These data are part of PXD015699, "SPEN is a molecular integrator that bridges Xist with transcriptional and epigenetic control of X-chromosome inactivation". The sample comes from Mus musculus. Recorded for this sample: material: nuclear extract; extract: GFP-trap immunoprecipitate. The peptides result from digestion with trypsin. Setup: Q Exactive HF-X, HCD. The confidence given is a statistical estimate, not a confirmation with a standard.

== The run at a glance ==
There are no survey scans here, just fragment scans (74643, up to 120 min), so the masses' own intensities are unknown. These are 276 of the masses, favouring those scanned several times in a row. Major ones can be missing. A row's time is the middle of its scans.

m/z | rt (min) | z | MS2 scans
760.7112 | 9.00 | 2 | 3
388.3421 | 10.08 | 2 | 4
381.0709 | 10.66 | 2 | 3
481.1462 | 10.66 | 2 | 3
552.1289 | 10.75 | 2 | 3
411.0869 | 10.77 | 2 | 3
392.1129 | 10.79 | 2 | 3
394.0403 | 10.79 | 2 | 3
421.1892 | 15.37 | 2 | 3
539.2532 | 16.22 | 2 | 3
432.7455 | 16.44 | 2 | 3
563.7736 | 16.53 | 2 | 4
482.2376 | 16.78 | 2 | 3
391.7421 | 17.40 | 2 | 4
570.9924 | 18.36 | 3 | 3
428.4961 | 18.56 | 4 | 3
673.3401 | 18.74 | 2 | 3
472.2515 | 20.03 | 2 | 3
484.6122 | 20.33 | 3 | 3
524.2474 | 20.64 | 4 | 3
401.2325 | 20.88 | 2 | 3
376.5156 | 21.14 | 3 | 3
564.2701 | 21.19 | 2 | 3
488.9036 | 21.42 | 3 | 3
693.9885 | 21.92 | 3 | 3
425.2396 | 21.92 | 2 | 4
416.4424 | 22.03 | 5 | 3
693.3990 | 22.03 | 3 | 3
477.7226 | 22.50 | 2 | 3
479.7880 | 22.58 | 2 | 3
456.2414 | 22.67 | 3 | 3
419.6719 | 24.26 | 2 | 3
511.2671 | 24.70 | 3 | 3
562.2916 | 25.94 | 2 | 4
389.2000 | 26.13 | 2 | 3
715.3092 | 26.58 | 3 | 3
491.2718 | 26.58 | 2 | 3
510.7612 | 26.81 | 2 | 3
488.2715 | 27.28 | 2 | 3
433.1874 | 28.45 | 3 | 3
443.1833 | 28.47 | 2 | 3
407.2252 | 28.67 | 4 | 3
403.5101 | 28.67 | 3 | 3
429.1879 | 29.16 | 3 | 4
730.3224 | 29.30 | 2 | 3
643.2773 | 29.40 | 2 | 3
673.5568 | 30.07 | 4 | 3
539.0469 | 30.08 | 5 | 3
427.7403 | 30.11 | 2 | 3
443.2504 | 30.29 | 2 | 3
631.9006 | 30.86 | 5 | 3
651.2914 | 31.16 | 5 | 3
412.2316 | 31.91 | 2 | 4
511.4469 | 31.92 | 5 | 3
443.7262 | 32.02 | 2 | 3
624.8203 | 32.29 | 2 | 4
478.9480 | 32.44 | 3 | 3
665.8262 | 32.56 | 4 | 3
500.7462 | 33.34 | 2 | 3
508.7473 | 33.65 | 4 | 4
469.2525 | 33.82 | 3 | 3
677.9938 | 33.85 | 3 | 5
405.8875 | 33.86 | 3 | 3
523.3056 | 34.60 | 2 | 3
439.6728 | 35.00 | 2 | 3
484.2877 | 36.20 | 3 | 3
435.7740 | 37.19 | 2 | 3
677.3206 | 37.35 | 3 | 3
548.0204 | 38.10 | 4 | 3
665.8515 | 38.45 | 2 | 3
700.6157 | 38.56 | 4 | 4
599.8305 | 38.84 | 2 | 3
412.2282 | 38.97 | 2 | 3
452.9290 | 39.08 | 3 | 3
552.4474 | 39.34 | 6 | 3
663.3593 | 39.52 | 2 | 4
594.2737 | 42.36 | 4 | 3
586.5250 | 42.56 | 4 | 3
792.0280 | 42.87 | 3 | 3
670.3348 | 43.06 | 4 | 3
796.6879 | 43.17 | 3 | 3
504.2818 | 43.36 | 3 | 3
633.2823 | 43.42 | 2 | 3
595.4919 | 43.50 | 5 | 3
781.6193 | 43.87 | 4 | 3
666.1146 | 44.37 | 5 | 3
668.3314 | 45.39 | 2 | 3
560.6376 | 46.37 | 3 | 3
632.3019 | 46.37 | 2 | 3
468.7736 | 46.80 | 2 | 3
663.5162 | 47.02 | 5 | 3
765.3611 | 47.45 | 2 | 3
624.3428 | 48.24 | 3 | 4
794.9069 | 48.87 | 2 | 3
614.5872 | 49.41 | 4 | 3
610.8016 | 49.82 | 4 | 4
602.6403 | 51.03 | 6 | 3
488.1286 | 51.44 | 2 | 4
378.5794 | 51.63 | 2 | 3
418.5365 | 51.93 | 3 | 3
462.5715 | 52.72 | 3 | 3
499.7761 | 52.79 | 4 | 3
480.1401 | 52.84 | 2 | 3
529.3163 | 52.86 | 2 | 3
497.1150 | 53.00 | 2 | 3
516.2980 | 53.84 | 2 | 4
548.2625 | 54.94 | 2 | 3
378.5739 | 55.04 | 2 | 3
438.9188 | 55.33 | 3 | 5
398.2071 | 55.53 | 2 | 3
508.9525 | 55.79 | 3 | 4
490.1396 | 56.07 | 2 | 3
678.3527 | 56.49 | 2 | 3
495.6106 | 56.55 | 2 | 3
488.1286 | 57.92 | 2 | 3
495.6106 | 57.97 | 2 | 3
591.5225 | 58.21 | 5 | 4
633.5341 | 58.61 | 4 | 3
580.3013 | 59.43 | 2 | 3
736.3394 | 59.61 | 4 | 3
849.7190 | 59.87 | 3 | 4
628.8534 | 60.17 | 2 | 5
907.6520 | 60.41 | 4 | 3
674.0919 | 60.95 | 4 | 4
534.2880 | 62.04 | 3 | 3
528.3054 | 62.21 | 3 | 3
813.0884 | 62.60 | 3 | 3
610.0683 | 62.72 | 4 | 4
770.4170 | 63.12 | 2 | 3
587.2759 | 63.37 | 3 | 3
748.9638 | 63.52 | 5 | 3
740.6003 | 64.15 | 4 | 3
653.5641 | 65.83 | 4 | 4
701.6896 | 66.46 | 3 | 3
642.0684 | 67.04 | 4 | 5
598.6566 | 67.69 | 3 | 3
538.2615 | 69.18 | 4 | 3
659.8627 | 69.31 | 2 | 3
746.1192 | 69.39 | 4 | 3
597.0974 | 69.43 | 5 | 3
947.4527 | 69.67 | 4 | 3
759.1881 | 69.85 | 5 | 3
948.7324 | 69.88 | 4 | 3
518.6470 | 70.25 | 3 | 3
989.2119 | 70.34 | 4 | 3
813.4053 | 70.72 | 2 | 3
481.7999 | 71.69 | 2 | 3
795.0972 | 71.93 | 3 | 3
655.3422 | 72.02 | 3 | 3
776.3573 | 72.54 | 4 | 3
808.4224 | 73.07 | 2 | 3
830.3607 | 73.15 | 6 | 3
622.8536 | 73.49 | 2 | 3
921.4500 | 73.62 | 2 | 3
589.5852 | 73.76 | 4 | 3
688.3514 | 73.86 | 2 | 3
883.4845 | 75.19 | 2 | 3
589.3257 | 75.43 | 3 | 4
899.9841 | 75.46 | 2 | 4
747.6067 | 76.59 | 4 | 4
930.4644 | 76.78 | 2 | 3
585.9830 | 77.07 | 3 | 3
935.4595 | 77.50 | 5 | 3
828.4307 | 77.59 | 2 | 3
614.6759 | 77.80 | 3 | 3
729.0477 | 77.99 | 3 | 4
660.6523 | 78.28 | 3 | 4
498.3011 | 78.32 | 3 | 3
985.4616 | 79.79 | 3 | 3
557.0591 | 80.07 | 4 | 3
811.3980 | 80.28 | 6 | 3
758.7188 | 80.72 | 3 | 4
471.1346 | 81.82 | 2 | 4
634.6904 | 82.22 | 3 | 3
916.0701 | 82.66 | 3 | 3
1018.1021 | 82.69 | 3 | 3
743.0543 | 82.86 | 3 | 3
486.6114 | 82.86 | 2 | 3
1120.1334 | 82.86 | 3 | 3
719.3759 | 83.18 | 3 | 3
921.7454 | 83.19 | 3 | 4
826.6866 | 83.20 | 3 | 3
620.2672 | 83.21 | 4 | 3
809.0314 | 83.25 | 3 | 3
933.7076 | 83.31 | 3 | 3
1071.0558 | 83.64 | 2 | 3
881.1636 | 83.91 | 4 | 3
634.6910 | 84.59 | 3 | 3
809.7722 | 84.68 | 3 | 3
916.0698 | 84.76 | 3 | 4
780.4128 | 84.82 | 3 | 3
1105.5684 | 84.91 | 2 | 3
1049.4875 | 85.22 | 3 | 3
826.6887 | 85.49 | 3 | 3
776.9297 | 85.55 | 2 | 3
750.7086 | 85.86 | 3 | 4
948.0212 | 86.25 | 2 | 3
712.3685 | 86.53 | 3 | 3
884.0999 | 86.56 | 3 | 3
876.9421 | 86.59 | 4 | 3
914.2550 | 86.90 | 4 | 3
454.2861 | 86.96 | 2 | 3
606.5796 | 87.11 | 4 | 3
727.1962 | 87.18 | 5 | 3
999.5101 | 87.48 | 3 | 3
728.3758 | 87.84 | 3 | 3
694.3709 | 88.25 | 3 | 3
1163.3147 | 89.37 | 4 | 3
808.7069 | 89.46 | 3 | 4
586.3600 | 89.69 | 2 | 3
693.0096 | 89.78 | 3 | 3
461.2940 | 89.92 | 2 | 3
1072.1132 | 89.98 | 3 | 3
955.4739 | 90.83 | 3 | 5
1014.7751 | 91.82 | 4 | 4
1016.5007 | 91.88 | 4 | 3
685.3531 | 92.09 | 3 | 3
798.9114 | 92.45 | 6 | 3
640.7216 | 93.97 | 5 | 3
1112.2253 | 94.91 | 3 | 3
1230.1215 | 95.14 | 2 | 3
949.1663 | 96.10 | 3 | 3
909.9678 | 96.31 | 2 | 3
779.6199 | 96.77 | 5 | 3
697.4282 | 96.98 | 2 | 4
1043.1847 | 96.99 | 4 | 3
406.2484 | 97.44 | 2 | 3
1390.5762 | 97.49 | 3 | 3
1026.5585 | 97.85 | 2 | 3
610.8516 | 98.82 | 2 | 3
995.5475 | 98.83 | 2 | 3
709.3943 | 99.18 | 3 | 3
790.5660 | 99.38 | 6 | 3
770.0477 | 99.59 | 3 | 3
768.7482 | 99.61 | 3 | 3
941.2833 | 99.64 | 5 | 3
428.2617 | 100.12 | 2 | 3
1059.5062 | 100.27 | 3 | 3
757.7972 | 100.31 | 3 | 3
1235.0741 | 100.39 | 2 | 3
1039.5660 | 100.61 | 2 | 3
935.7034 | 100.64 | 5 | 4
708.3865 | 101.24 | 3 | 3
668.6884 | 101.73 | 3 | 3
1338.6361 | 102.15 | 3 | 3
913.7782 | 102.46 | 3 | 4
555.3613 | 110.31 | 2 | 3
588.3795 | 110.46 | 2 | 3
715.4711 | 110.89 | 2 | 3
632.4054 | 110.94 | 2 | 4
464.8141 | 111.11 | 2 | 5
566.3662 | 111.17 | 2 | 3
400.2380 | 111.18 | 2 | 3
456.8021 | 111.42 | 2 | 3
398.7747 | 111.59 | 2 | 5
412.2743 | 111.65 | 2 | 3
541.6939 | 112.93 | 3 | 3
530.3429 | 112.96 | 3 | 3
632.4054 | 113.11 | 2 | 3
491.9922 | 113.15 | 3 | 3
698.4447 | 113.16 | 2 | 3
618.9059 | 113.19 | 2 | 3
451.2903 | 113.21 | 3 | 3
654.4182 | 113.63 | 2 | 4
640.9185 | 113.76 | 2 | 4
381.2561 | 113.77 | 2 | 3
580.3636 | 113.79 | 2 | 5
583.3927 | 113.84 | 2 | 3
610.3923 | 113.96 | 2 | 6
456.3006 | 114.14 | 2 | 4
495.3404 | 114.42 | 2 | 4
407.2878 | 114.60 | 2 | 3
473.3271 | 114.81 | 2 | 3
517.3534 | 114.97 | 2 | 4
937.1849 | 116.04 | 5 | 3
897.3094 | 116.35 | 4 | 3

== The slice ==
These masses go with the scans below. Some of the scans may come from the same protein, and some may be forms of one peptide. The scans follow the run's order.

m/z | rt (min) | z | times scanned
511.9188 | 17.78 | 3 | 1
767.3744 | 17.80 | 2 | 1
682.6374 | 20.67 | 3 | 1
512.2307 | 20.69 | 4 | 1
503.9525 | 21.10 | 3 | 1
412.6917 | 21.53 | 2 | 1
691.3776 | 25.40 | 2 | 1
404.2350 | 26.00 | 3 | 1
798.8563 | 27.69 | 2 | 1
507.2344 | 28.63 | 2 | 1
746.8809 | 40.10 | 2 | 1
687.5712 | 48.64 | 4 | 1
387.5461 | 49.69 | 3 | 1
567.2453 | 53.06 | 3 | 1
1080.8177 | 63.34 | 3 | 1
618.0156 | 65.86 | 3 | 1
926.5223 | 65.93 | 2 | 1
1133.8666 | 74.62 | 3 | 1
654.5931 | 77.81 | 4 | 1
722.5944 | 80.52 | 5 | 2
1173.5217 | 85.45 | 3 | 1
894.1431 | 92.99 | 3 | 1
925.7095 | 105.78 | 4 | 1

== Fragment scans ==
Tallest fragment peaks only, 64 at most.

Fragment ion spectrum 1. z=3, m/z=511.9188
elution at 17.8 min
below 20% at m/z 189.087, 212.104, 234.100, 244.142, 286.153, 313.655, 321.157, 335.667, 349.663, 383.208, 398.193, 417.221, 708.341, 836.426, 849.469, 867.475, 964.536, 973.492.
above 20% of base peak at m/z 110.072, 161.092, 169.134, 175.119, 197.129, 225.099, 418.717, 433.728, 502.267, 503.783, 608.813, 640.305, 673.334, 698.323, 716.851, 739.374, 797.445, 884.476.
Leading candidate: TSESRHPVSSQYR (very high, 99%)
Protein: Doublesex- and mab-3-related transcription factor 1 (Dmrt1, Q9QZ59)
Matched peaks: 640.305 -> y5+; 110.072 -> imm(H); 169.134 -> int PV-CO; 698.323 -> b6+; 175.119 -> y1+; 716.851 -> y12++; 673.334 -> y11++; 161.092 -> a2+; 739.374 -> y6+; 418.717 -> y7++; 608.813 -> y10++; 197.129 -> int PV; 836.426 -> y7+; 189.087 -> b2+; 349.663 -> b6++; 708.341 -> y12-NH3++; 398.193 -> b7++; 321.157 -> y2-NH3+; 973.492 -> y8+; 244.142 -> int SR

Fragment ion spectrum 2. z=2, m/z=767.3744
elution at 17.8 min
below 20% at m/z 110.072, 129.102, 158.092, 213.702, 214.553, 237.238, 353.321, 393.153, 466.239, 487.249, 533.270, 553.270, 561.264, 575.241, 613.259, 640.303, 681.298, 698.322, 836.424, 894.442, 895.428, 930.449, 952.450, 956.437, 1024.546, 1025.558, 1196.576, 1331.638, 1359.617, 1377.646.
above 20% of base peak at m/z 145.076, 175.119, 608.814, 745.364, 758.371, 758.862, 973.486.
Same neutral mass as scan 1, at another charge and at about the same time. The peaks in common include scan 1's b6+, y1+, y5+, y7+, y8+ and y10++.
Leading candidate: TSESRHPVSSQYR (very high, 99%)
Protein: Doublesex- and mab-3-related transcription factor 1 (Dmrt1, Q9QZ59)
Matched peaks: 758.862 -> prec-NH3++; 608.814 -> y10++; 758.371 -> prec-H2O++; 175.119 -> y1+; 973.486 -> y8+; 836.424 -> y7+; 561.264 -> b5+; 698.322 -> b6+; 110.072 -> imm(H); 681.298 -> b6-NH3+; 1359.617 -> b12+; 894.442 -> b8+; 487.249 -> y8++; 1196.576 -> b11+; 1331.638 -> a12+; 158.092 -> y1-NH3+; 640.303 -> y5+; 553.270 -> y4+; 533.270 -> a5+; 466.239 -> y3+

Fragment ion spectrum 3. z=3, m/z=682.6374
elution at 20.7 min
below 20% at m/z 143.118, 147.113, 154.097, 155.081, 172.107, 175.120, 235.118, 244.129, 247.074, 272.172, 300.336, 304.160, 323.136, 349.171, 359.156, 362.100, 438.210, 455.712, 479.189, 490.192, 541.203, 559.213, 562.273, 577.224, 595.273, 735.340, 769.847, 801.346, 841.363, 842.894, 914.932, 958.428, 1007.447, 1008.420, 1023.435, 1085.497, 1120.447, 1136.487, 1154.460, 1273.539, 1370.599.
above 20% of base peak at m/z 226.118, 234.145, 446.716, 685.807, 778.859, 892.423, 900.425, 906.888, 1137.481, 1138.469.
Leading candidate: MDDKSVPHEDYRSHDSK (very high, 99%)
Protein: Myelin expression factor 2 (Myef2, Q8C854)
Matched peaks: 234.145 -> y2+; 685.807 -> y11++; 778.859 -> y13++; 446.716 -> y7++; 906.888 -> b15++; 900.425 -> y15++; 892.423 -> y7+; 235.118 -> int PH; 244.129 -> int DK; 147.113 -> y1+; 735.340 -> y12++; 1136.487 -> y9+; 1370.599 -> y11+; 247.074 -> b2+; 1007.447 -> y8+; 362.100 -> b3+; 479.189 -> int PHED; 842.894 -> y14++; 577.224 -> b5+; 769.847 -> y13-H2O++; 349.171 -> y3+; 562.273 -> y14+++; 359.156 -> int DDK; 1154.460 -> b10+; 1273.539 -> y10+; 559.213 -> b5-H2O+; 455.712 -> b8++; 490.192 -> b4+; 438.210 -> y7-NH3++

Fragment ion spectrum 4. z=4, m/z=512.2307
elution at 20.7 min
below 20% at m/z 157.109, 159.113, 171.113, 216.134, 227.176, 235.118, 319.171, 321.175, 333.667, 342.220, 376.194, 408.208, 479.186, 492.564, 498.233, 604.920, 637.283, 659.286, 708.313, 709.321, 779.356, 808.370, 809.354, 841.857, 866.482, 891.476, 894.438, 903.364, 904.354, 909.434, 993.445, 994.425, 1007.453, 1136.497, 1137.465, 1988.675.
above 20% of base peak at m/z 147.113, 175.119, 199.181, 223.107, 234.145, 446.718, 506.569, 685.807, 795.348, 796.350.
Same neutral mass as scan 3, at another charge and at about the same time. Recurring here: scan 3's y1+, y2+, y7++, y8+, y9+ and y11++.
Leading candidate: MDDKSVPHEDYRSHDSK (very high, 99%)
Protein: Myelin expression factor 2 (Myef2, Q8C854)
Matched peaks: 234.145 -> y2+; 685.807 -> y11++; 446.718 -> y7++; 147.113 -> y1+; 479.186 -> int PHED; 637.283 -> y10++; 216.134 -> y2-H2O+; 604.920 -> b15+++; 1136.497 -> y9+; 1007.453 -> y8+
Further peaks fit a co-eluting peptide: LLSGNESSSK [z=2] - 227.176 -> b2+; 321.175 -> y3+; 408.208 -> y4+; 708.313 -> y7+; 795.348 -> y8+

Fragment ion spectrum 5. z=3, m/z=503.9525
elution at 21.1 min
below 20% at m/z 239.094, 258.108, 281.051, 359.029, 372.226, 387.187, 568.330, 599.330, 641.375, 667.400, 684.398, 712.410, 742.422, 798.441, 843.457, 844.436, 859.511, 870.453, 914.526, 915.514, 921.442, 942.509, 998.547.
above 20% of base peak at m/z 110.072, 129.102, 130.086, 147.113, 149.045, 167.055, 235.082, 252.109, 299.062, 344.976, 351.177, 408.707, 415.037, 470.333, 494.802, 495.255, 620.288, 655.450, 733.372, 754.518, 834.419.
Leading candidate: RQVQSLMVHQRK (very high, 99%)
Protein: SWI/SNF-related matrix-associated actin-dependent regulator of chromatin subfamily E member 1 (Smarce1, O54941)
Matched peaks: 129.102 -> y1-H2O+; 147.113 -> y1+; 110.072 -> imm(H); 130.086 -> y1-NH3+; 568.330 -> y4+; 599.330 -> b5+; 712.410 -> b6+; 843.457 -> b7+; 667.400 -> y5+; 798.441 -> y6+; 942.509 -> b8+; 914.526 -> a8+; 998.547 -> y8+

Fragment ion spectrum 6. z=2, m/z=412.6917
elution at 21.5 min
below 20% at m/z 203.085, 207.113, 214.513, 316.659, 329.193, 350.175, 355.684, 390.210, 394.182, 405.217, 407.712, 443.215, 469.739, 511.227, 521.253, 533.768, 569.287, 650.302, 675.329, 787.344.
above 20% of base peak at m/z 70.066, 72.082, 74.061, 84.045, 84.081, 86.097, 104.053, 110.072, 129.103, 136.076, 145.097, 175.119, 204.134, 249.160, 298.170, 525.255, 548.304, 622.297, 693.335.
Leading candidate: MATMNTR (very high, 99%)
Protein: Histone lysine acetyltransferase CREBBP (Crebbp, P45481)
Matched peaks: 104.053 -> imm(M); 175.119 -> y1+; 74.061 -> imm(T); 622.297 -> y5+; 693.335 -> y6+; 521.253 -> y4+; 203.085 -> b2+; 390.210 -> y3+; 675.329 -> y6-H2O+

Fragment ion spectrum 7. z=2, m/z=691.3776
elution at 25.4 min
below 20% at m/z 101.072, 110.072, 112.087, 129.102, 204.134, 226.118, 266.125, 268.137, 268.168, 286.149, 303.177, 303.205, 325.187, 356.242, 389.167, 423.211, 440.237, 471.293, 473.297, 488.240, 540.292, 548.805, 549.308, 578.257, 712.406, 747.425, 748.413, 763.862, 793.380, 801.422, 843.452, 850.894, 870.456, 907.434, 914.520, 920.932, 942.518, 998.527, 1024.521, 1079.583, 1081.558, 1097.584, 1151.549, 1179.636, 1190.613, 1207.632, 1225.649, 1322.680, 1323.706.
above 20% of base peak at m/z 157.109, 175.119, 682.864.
Compared with scan 5, the neutral mass is about 128.10 Da lighter. Shared peaks include that scan's b6+, b7+ and b8+. Moved by the same mass: that scan's y4+ to 440.237 (y3+ here), y8+ to 870.456 (y7+ here).
Leading candidate: RQVQSLMVHQR (very high, 99%)
Protein: SWI/SNF-related matrix-associated actin-dependent regulator of chromatin subfamily E member 1 (Smarce1, O54941)
Matched peaks: 682.864 -> prec-NH3++; 175.119 -> y1+; 157.109 -> y1-H2O+; 1225.649 -> y10+; 110.072 -> imm(H); 942.518 -> b8+; 1207.632 -> b10+; 423.211 -> y3-NH3+; 1079.583 -> b9+; 112.087 -> imm(R-NH3); 1097.584 -> y9+; 286.149 -> y2-NH3+; 540.292 -> b9++; 268.137 -> b2-NH3+; 843.452 -> b7+; 101.072 -> imm(Q); 303.177 -> y2+; 914.520 -> a8+; 440.237 -> y3+; 266.125 -> int HQ; 1179.636 -> a10+; 712.406 -> b6+; 998.527 -> y8+; 549.308 -> y9++; 870.456 -> y7+; 356.242 -> a3+; 1190.613 -> b10-NH3+

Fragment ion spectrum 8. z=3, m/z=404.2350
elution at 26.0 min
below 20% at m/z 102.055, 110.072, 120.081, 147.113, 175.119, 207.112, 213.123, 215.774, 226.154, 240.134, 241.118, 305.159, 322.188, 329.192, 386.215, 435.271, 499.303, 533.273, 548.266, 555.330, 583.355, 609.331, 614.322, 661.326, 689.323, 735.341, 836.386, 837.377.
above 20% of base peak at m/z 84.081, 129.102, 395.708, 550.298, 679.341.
Leading candidate: TRQLESVHLK (high, 90%)
Protein: Suppressor of fused homolog (Sufu, Q9Z0P7)
Matched peaks: 84.081 -> imm(K-NH3); 129.102 -> y1-H2O+; 386.215 -> b3+; 102.055 -> imm(E); 110.072 -> imm(H); 147.113 -> y1+; 499.303 -> b4+; 583.355 -> y5+; 555.330 -> y9++

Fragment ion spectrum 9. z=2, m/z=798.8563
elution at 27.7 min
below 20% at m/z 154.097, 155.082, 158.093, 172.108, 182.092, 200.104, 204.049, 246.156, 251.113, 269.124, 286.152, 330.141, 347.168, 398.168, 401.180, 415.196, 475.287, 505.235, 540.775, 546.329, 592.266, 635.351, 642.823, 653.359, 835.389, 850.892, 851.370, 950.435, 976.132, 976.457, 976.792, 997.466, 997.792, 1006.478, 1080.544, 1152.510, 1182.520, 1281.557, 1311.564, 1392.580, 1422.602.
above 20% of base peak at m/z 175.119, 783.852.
Leading candidate: unassigned

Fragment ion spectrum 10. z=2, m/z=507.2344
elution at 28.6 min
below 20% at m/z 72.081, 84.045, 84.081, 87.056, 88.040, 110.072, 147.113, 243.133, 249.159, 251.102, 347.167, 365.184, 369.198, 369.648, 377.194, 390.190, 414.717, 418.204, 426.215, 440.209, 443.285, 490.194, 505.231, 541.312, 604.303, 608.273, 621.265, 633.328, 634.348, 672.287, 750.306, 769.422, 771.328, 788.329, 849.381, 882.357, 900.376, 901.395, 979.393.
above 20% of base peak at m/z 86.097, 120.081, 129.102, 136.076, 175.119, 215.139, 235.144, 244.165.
Leading candidate: IEYNESMK (very high, 99%)
Protein: SWI/SNF-related matrix-associated actin-dependent regulator of chromatin subfamily E member 1 (Smarce1, O54941)
Matched peaks: 86.097 -> imm(L/I); 136.076 -> imm(Y); 129.102 -> y1-H2O+; 215.139 -> a2+; 147.113 -> y1+; 84.081 -> imm(K-NH3); 84.045 -> imm(E-H2O); 771.328 -> y6+; 243.133 -> b2+; 87.056 -> imm(N); 900.376 -> y7+; 365.184 -> y3+; 608.273 -> y5+; 882.357 -> y7-H2O+

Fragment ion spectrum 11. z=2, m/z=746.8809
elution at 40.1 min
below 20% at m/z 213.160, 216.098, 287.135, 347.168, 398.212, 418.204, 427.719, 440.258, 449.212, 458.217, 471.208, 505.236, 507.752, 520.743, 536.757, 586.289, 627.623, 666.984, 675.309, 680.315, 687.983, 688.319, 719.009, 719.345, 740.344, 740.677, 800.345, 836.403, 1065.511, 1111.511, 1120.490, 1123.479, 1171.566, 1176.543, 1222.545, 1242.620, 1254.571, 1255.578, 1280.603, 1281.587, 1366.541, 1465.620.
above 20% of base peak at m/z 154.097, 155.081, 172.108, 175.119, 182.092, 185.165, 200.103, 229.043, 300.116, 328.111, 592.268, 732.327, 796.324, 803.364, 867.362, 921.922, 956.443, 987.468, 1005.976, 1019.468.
Leading candidate: unknown

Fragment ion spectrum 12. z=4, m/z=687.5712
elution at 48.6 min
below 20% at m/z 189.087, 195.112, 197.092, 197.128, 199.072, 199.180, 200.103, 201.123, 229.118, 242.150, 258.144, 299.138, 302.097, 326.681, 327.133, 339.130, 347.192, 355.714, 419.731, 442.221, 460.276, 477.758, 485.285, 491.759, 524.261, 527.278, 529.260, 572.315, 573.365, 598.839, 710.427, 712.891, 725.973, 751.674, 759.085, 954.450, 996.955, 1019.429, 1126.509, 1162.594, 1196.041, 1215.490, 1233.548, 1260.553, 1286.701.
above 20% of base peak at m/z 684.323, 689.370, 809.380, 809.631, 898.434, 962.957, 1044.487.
Leading candidate: KVEGDMYESANSRDEYYHLLAEK (high, 90%)
Protein: Histone lysine acetyltransferase CREBBP (Crebbp, P45481)
Matched peaks: 898.434 -> y15++; 962.957 -> y16++; 1044.487 -> y17++; 1019.429 -> b17++; 954.450 -> y16-NH3++; 460.276 -> y4+; 573.365 -> y5+; 529.260 -> b5+; 347.192 -> y3+; 355.714 -> y6++; 302.097 -> int EGD; 1196.041 -> y20++; 258.144 -> y2-H2O+; 1260.553 -> y21++

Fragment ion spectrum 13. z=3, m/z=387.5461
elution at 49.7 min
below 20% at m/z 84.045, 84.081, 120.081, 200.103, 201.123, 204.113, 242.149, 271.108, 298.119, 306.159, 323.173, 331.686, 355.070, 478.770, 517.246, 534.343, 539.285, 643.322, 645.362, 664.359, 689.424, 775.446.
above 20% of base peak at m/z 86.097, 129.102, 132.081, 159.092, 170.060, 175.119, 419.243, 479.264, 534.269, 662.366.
Leading candidate: WQAIKDLMR (very high, 99%)
Protein: Myelin expression factor 2 (Myef2, Q8C854)
Matched peaks: 86.097 -> imm(L/I); 159.092 -> imm(W); 534.269 -> y4+; 175.119 -> y1+; 479.264 -> y8-NH3++; 419.243 -> y3+; 662.366 -> y5+; 84.081 -> imm(K-NH3); 306.159 -> y2+; 478.770 -> y8-H2O++; 331.686 -> y5++; 775.446 -> y6+; 298.119 -> b2-NH3+; 200.103 -> int QA; 84.045 -> imm(Q-NH3); 323.173 -> y5-NH3++; 517.246 -> y4-NH3+

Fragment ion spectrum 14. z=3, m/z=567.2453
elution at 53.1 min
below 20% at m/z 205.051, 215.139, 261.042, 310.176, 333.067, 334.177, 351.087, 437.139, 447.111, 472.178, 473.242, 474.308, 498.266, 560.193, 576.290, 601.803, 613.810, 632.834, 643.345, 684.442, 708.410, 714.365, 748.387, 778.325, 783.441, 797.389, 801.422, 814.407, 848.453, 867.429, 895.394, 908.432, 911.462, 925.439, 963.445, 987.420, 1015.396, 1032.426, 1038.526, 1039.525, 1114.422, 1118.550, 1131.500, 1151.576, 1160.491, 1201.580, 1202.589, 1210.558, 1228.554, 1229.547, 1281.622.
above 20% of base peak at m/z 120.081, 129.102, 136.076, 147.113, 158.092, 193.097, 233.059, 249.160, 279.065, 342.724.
Leading candidate: no peptide assigned

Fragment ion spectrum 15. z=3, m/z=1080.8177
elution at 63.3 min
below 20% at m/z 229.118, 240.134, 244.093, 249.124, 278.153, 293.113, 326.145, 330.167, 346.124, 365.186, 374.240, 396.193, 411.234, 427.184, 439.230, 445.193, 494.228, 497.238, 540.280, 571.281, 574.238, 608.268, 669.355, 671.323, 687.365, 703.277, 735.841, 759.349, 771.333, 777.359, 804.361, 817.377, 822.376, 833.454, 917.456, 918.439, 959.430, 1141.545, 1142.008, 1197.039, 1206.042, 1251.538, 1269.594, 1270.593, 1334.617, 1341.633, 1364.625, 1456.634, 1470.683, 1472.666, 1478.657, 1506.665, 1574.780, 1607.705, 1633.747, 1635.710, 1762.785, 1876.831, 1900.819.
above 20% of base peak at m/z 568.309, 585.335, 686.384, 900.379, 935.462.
Against scan 10, this peptide measures about 2226.98 Da heavier. The peaks in common include scan 10's y3+, y5+, y6+ and y7+.
Leading candidate: DLTDEEKQEYLNEYEAEKIEYNESMK (very high, 99%)
Protein: SWI/SNF-related matrix-associated actin-dependent regulator of chromatin subfamily E member 1 (Smarce1, O54941)
Matched peaks: 900.379 -> y7+; 1141.545 -> y9+; 1270.593 -> y10+; 1341.633 -> y11+; 771.333 -> y6+; 229.118 -> b2+; 804.361 -> b13++; 1251.538 -> b10+; 1470.683 -> y12+; 365.186 -> y3+; 1269.594 -> y20++; 959.430 -> b8+; 1364.625 -> b11+; 817.377 -> y13++; 1197.039 -> y19-NH3++; 671.323 -> y11++; 608.268 -> y5+; 278.153 -> y2+; 1633.747 -> y13+; 703.277 -> b6+; 571.281 -> y9++; 574.238 -> b5+; 1607.705 -> b13+; 244.093 -> int NE; 494.228 -> y4+; 330.167 -> b3+; 1478.657 -> b12+; 346.124 -> int TDE; 427.184 -> b4-H2O+; 445.193 -> b4+; 735.841 -> y12++; 1876.831 -> y15+; 1506.665 -> y24++; 293.113 -> int EY; 1762.785 -> y14+

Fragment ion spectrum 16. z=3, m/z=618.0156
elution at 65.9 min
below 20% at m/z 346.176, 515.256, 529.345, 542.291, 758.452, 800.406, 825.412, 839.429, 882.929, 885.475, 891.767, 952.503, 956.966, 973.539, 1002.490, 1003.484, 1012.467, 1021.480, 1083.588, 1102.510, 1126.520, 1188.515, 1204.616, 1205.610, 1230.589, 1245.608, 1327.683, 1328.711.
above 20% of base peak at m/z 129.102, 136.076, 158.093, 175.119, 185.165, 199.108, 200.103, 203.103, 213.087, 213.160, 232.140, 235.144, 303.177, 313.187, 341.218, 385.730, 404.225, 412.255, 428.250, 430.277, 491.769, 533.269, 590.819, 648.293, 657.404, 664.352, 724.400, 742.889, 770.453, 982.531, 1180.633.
Leading candidate: LVQAIFPTPDPAALKDR (very high, 99%)
Protein: Histone lysine acetyltransferase CREBBP (Crebbp, P45481) (or a close relative)
Matched peaks: 770.453 -> y7+; 982.531 -> y9+; 385.730 -> y7++; 491.769 -> y9++; 158.093 -> y1-NH3+; 185.165 -> a2+; 175.119 -> y1+; 428.250 -> int ALKD; 412.255 -> b4+; 341.218 -> b3+; 664.352 -> y12++; 313.187 -> int QAI; 199.108 -> int PT; 1180.633 -> y11+; 590.819 -> y11++; 213.087 -> int PD; 200.103 -> int QA; 213.160 -> b2+; 542.291 -> y10++; 1083.588 -> y10+; 885.475 -> y8+; 346.176 -> int FPT
Further peaks fit a co-eluting peptide: LRGKEDPWNSISSGALTGAVLAAR [z=4] - 430.277 -> y4+; 529.345 -> y5+; 657.404 -> y7+; 758.452 -> y8+

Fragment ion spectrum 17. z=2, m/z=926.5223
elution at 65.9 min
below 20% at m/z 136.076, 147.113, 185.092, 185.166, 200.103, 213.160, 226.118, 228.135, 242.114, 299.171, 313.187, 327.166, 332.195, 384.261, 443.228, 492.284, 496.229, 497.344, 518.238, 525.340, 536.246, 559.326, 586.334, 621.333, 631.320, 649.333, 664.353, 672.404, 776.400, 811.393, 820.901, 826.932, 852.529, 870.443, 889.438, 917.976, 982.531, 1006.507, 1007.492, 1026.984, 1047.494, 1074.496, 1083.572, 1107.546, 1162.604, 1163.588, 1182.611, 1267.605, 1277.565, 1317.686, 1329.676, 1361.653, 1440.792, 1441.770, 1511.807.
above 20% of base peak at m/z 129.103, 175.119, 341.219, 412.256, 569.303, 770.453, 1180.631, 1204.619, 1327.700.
Same neutral mass as scan 16, at another charge and at about the same time. Recurring here: scan 16's b3+, b4+, y1+, y7+, y9+, y10+, y11+ and y12++.
Leading candidate: LVQAIFPTPDPAALKDR (very high, 99%)
Protein: Histone lysine acetyltransferase CREBBP (Crebbp, P45481) (or a close relative)
Matched peaks: 1180.631 -> y11+; 770.453 -> y7+; 412.256 -> b4+; 1327.700 -> y12+; 341.219 -> b3+; 175.119 -> y1+; 525.340 -> b5+; 313.187 -> int QAI; 200.103 -> int QA; 982.531 -> y9+; 1440.792 -> y13+; 664.353 -> y12++; 213.160 -> b2+; 299.171 -> int VQA; 228.135 -> int VQ; 185.166 -> a2+; 332.195 -> int AIF; 384.261 -> a4+; 497.344 -> a5+; 1083.572 -> y10+; 672.404 -> b6+; 443.228 -> int FPTP; 1162.604 -> b11-NH3+

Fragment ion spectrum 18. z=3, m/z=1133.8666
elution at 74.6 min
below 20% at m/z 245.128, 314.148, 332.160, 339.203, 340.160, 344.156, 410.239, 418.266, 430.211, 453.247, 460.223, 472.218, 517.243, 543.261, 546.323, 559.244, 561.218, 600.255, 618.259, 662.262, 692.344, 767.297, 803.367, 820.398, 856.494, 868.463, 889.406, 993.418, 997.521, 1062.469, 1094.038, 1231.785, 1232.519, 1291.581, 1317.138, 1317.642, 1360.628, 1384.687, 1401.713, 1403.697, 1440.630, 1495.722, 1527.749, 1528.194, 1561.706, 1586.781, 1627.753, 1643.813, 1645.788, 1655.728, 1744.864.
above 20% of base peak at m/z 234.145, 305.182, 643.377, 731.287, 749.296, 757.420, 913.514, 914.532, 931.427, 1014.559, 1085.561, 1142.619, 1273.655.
Leading candidate: MGMTGTTSPFGQPFSQTGGQQMGATGVNPQLASK (very high, 99%)
Protein: Histone lysine acetyltransferase CREBBP (Crebbp, P45481)
Matched peaks: 643.377 -> y6+; 1142.619 -> y12+; 757.420 -> y7+; 1014.559 -> y10+; 913.514 -> y9+; 1273.655 -> y13+; 305.182 -> y3+; 749.296 -> b8-H2O+; 234.145 -> y2+; 418.266 -> y4+; 430.211 -> int PFGQ; 1317.642 -> y26++ isotope; 1401.713 -> y14+; 1643.813 -> y17+; 767.297 -> b8+; 1094.038 -> y22-NH3++; 1384.687 -> y14-NH3+; 856.494 -> y8+; 662.262 -> b7-H2O+; 1440.630 -> b14+; 1744.864 -> y18+; 993.418 -> b10-H2O+; 1317.138 -> y26++; 339.203 -> int PQL; 410.239 -> int PQLA; 245.128 -> int PF; 561.218 -> b6-H2O+; 344.156 -> int QTGG; 1586.781 -> y16+; 997.521 -> y10-NH3+; 1655.728 -> b16+; 453.247 -> int NPQL; 340.160 -> int NPQ; 332.160 -> int SPF; 314.148 -> int GQQ; 546.323 -> y5+

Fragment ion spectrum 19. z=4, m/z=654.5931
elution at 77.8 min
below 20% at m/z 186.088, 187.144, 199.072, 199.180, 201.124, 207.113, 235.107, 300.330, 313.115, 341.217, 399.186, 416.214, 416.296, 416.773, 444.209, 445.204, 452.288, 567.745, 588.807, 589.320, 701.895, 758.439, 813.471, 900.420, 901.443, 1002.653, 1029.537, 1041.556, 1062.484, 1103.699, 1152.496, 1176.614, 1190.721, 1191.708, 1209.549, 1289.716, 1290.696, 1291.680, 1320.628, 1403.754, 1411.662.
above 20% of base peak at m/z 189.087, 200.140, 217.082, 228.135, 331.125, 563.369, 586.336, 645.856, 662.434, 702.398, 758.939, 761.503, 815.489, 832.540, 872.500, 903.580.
Leading candidate: SENLGQGDKADYFSTVAAVVFLRK (very high, 99%)
Protein: Replication protein A 70 kDa DNA-binding subunit (Rpa1, Q8VEE4)
Matched peaks: 903.580 -> y8+; 189.087 -> a2+; 217.082 -> b2+; 662.434 -> y5+; 832.540 -> y7+; 331.125 -> b3+; 761.503 -> y6+; 200.140 -> y3-NH3++; 563.369 -> y4+; 228.135 -> int NL; 235.107 -> int FS; 313.115 -> b3-H2O+; 1002.653 -> y9+; 201.124 -> int TV; 207.113 -> int FS-CO; 199.072 -> b2-H2O+; 444.209 -> b4+; 341.217 -> int VAAV; 1190.721 -> y11+; 1103.699 -> y10+; 416.214 -> a4+; 452.288 -> y8++; 416.296 -> y3+; 186.088 -> int GQ; 416.773 -> y7++

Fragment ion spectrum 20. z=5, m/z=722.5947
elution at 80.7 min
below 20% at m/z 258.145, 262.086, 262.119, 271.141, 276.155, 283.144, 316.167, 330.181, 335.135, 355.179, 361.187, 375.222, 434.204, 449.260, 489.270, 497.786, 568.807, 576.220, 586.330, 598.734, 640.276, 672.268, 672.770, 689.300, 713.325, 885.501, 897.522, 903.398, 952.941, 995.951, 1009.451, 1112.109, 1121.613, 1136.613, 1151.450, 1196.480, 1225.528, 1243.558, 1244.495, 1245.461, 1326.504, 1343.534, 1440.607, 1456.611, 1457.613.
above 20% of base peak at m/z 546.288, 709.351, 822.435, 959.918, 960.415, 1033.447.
Leading candidate: no reliable match

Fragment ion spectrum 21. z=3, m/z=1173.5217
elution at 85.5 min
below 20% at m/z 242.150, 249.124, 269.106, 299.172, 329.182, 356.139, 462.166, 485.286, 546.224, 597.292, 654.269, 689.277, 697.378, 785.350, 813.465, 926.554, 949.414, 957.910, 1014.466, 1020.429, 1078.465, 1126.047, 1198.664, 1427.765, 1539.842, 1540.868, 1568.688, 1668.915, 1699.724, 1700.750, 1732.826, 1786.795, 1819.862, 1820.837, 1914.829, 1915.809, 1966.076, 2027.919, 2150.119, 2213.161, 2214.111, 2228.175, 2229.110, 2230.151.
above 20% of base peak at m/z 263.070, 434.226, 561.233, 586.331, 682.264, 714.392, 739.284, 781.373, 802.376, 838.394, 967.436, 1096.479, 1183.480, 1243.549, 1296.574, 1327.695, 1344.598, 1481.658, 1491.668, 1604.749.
Leading candidate: MHSYYGPPSYLGQSMSQIFTFEEGPSYSEAK (very high, 99%)
Protein: Doublesex- and mab-3-related transcription factor 1 (Dmrt1, Q9QZ59)
Matched peaks: 1491.668 -> y13+; 838.394 -> y8+; 1344.598 -> y12+; 1243.549 -> y11+; 1096.479 -> y10+; 967.436 -> y9+; 781.373 -> y7+; 1296.574 -> b11+; 1604.749 -> y14+; 739.284 -> b6+; 1183.480 -> b10+; 434.226 -> y4+; 682.264 -> b5+; 1481.658 -> b13+; 949.414 -> y9-H2O+; 269.106 -> b2+; 1819.862 -> y16+; 1078.465 -> y10-H2O+; 1014.466 -> b18++; 597.292 -> y5+; 1020.429 -> b9+; 1699.724 -> b15+; 329.182 -> y3-H2O+; 957.910 -> b17++; 654.269 -> a5+; 356.139 -> b3+; 1568.688 -> b14+; 2027.919 -> b18+; 1914.829 -> b17+; 1732.826 -> y15+; 299.172 -> int LGQ; 249.124 -> int FT; 242.150 -> int QI

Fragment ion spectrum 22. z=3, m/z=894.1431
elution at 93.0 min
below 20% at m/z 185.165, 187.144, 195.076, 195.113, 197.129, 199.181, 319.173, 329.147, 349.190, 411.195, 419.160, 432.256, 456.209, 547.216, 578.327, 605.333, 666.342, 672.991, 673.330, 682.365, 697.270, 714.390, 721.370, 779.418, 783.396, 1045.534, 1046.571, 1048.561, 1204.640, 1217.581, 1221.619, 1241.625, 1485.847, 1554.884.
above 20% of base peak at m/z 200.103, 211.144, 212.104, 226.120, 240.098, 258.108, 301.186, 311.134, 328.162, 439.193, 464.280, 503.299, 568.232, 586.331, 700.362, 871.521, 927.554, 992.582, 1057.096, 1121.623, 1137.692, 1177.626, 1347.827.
Leading candidate: (pyro)-QQAQEEELGISHPIPLPSAAELLVK (high, 90%)
Protein: Doublesex- and mab-3-related transcription factor 1 (Dmrt1, Q9QZ59)
Matched peaks: 240.098 -> b2+; 1137.692 -> y11+; 311.134 -> b3+; 1347.827 -> y13+; 927.554 -> y9+; 871.521 -> y17++; 1121.623 -> y21++; 1057.096 -> y20++; 200.103 -> int QA; 568.232 -> b5+; 328.162 -> int QAQ; 439.193 -> b4+; 212.104 -> a2+; 992.582 -> y19++; 258.108 -> int QE; 211.144 -> int PI; 464.280 -> y9++; 329.147 -> int AQE; 456.209 -> int PSAAE; 1554.884 -> y15-NH3+; 697.270 -> b6+

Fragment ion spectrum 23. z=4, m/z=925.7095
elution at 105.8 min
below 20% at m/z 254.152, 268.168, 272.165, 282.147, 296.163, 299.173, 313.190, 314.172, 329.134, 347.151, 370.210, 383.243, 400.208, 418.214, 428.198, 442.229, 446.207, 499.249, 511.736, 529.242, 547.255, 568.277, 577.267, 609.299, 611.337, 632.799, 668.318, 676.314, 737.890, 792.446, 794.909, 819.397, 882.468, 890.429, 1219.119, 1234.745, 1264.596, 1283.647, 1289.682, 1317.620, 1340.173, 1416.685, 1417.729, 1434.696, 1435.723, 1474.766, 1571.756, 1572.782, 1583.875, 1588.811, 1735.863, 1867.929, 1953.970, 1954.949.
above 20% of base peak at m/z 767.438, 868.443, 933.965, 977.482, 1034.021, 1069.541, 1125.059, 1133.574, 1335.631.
Leading candidate: GMGTVTFEQAIEAVQAISMFNGQFLFDRPMHVK (very high, 99%)
Protein: Myelin expression factor 2 (Myef2, Q8C854)
Matched peaks: 977.482 -> y16++; 1034.021 -> y17++; 1069.541 -> y18++; 1133.574 -> y19++; 868.443 -> y14++; 933.965 -> y15++; 767.438 -> y6+; 1125.059 -> y19-NH3++; 1335.631 -> b13+; 794.909 -> y13++; 1264.596 -> b12+; 428.198 -> b5-H2O+; 1289.682 -> y10+; 299.173 -> int AVQ; 1317.620 -> b13-H2O+; 1474.766 -> y12+; 882.468 -> y7+; 611.337 -> y5+; 737.890 -> y12++; 446.207 -> b5+; 676.314 -> b7-H2O+; 1588.811 -> y13+; 329.134 -> b4-H2O+; 313.190 -> int QAI; 529.242 -> b6-H2O+; 1434.696 -> b14+; 370.210 -> int AVQA; 383.243 -> y3+; 1735.863 -> y14+; 314.172 -> int AIE; 1417.729 -> y11+; 1416.685 -> b14-H2O+; 442.229 -> int EQAI; 547.255 -> b6+; 1953.970 -> y16+; 418.214 -> a5+; 296.163 -> int AIE-H2O

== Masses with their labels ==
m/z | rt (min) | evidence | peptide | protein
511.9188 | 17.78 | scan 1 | TSESRHPVSSQYR | Dmrt1
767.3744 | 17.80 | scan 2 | TSESRHPVSSQYR | Dmrt1
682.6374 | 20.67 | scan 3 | MDDKSVPHEDYRSHDSK | Myef2
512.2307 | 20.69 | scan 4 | MDDKSVPHEDYRSHDSK | Myef2
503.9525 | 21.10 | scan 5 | RQVQSLMVHQRK | Smarce1
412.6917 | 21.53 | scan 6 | MATMNTR | Crebbp
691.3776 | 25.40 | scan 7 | RQVQSLMVHQR | Smarce1
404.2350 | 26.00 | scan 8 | TRQLESVHLK | Sufu
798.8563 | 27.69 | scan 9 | no label | -
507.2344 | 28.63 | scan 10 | IEYNESMK | Smarce1
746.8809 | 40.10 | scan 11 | no label | -
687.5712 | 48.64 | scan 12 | KVEGDMYESANSRDEYYHLLAEK | Crebbp
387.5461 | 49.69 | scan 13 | WQAIKDLMR | Myef2
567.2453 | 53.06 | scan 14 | no label | -
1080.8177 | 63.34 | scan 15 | DLTDEEKQEYLNEYEAEKIEYNESMK | Smarce1
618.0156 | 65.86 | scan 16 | LVQAIFPTPDPAALKDR | Crebbp (or a close relative)
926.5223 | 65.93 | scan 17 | LVQAIFPTPDPAALKDR | Crebbp (or a close relative)
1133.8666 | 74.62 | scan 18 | MGMTGTTSPFGQPFSQTGGQQMGATGVNPQLASK | Crebbp
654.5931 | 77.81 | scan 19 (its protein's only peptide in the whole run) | SENLGQGDKADYFSTVAAVVFLRK | Rpa1 (rests on one peptide)
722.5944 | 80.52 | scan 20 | no label | -
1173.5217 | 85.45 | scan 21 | MHSYYGPPSYLGQSMSQIFTFEEGPSYSEAK | Dmrt1
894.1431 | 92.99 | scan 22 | (pyro)-QQAQEEELGISHPIPLPSAAELLVK | Dmrt1
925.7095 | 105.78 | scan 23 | GMGTVTFEQAIEAVQAISMFNGQFLFDRPMHVK | Myef2

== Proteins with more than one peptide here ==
- Scans 1, 2, 21 and 22: 3 peptides of Doublesex- and mab-3-related transcription factor 1 (Dmrt1, Q9QZ59). These scans cover residues 122-146 and 275-318 of its 374 residues.
- Scans 3, 4, 13 and 23: 3 peptides of Myelin expression factor 2 (Myef2, Q8C854). These scans cover residues 104-112 and 265-314 of its 591 residues.
- Scans 5, 7, 10 and 15: 4 peptides of SWI/SNF-related matrix-associated actin-dependent regulator of chromatin subfamily E member 1 (Smarce1, O54941). These scans cover residues 106-131 and 229-240 of its 411 residues.
- Scans 6, 12, 16, 17 and 18: 4 peptides of Histone lysine acetyltransferase CREBBP (Crebbp, P45481). These scans cover residues 266-299, 607-623, 634-656 and 1870-1876 of its 2441 residues. 1 of the peptides could also come from a close relative.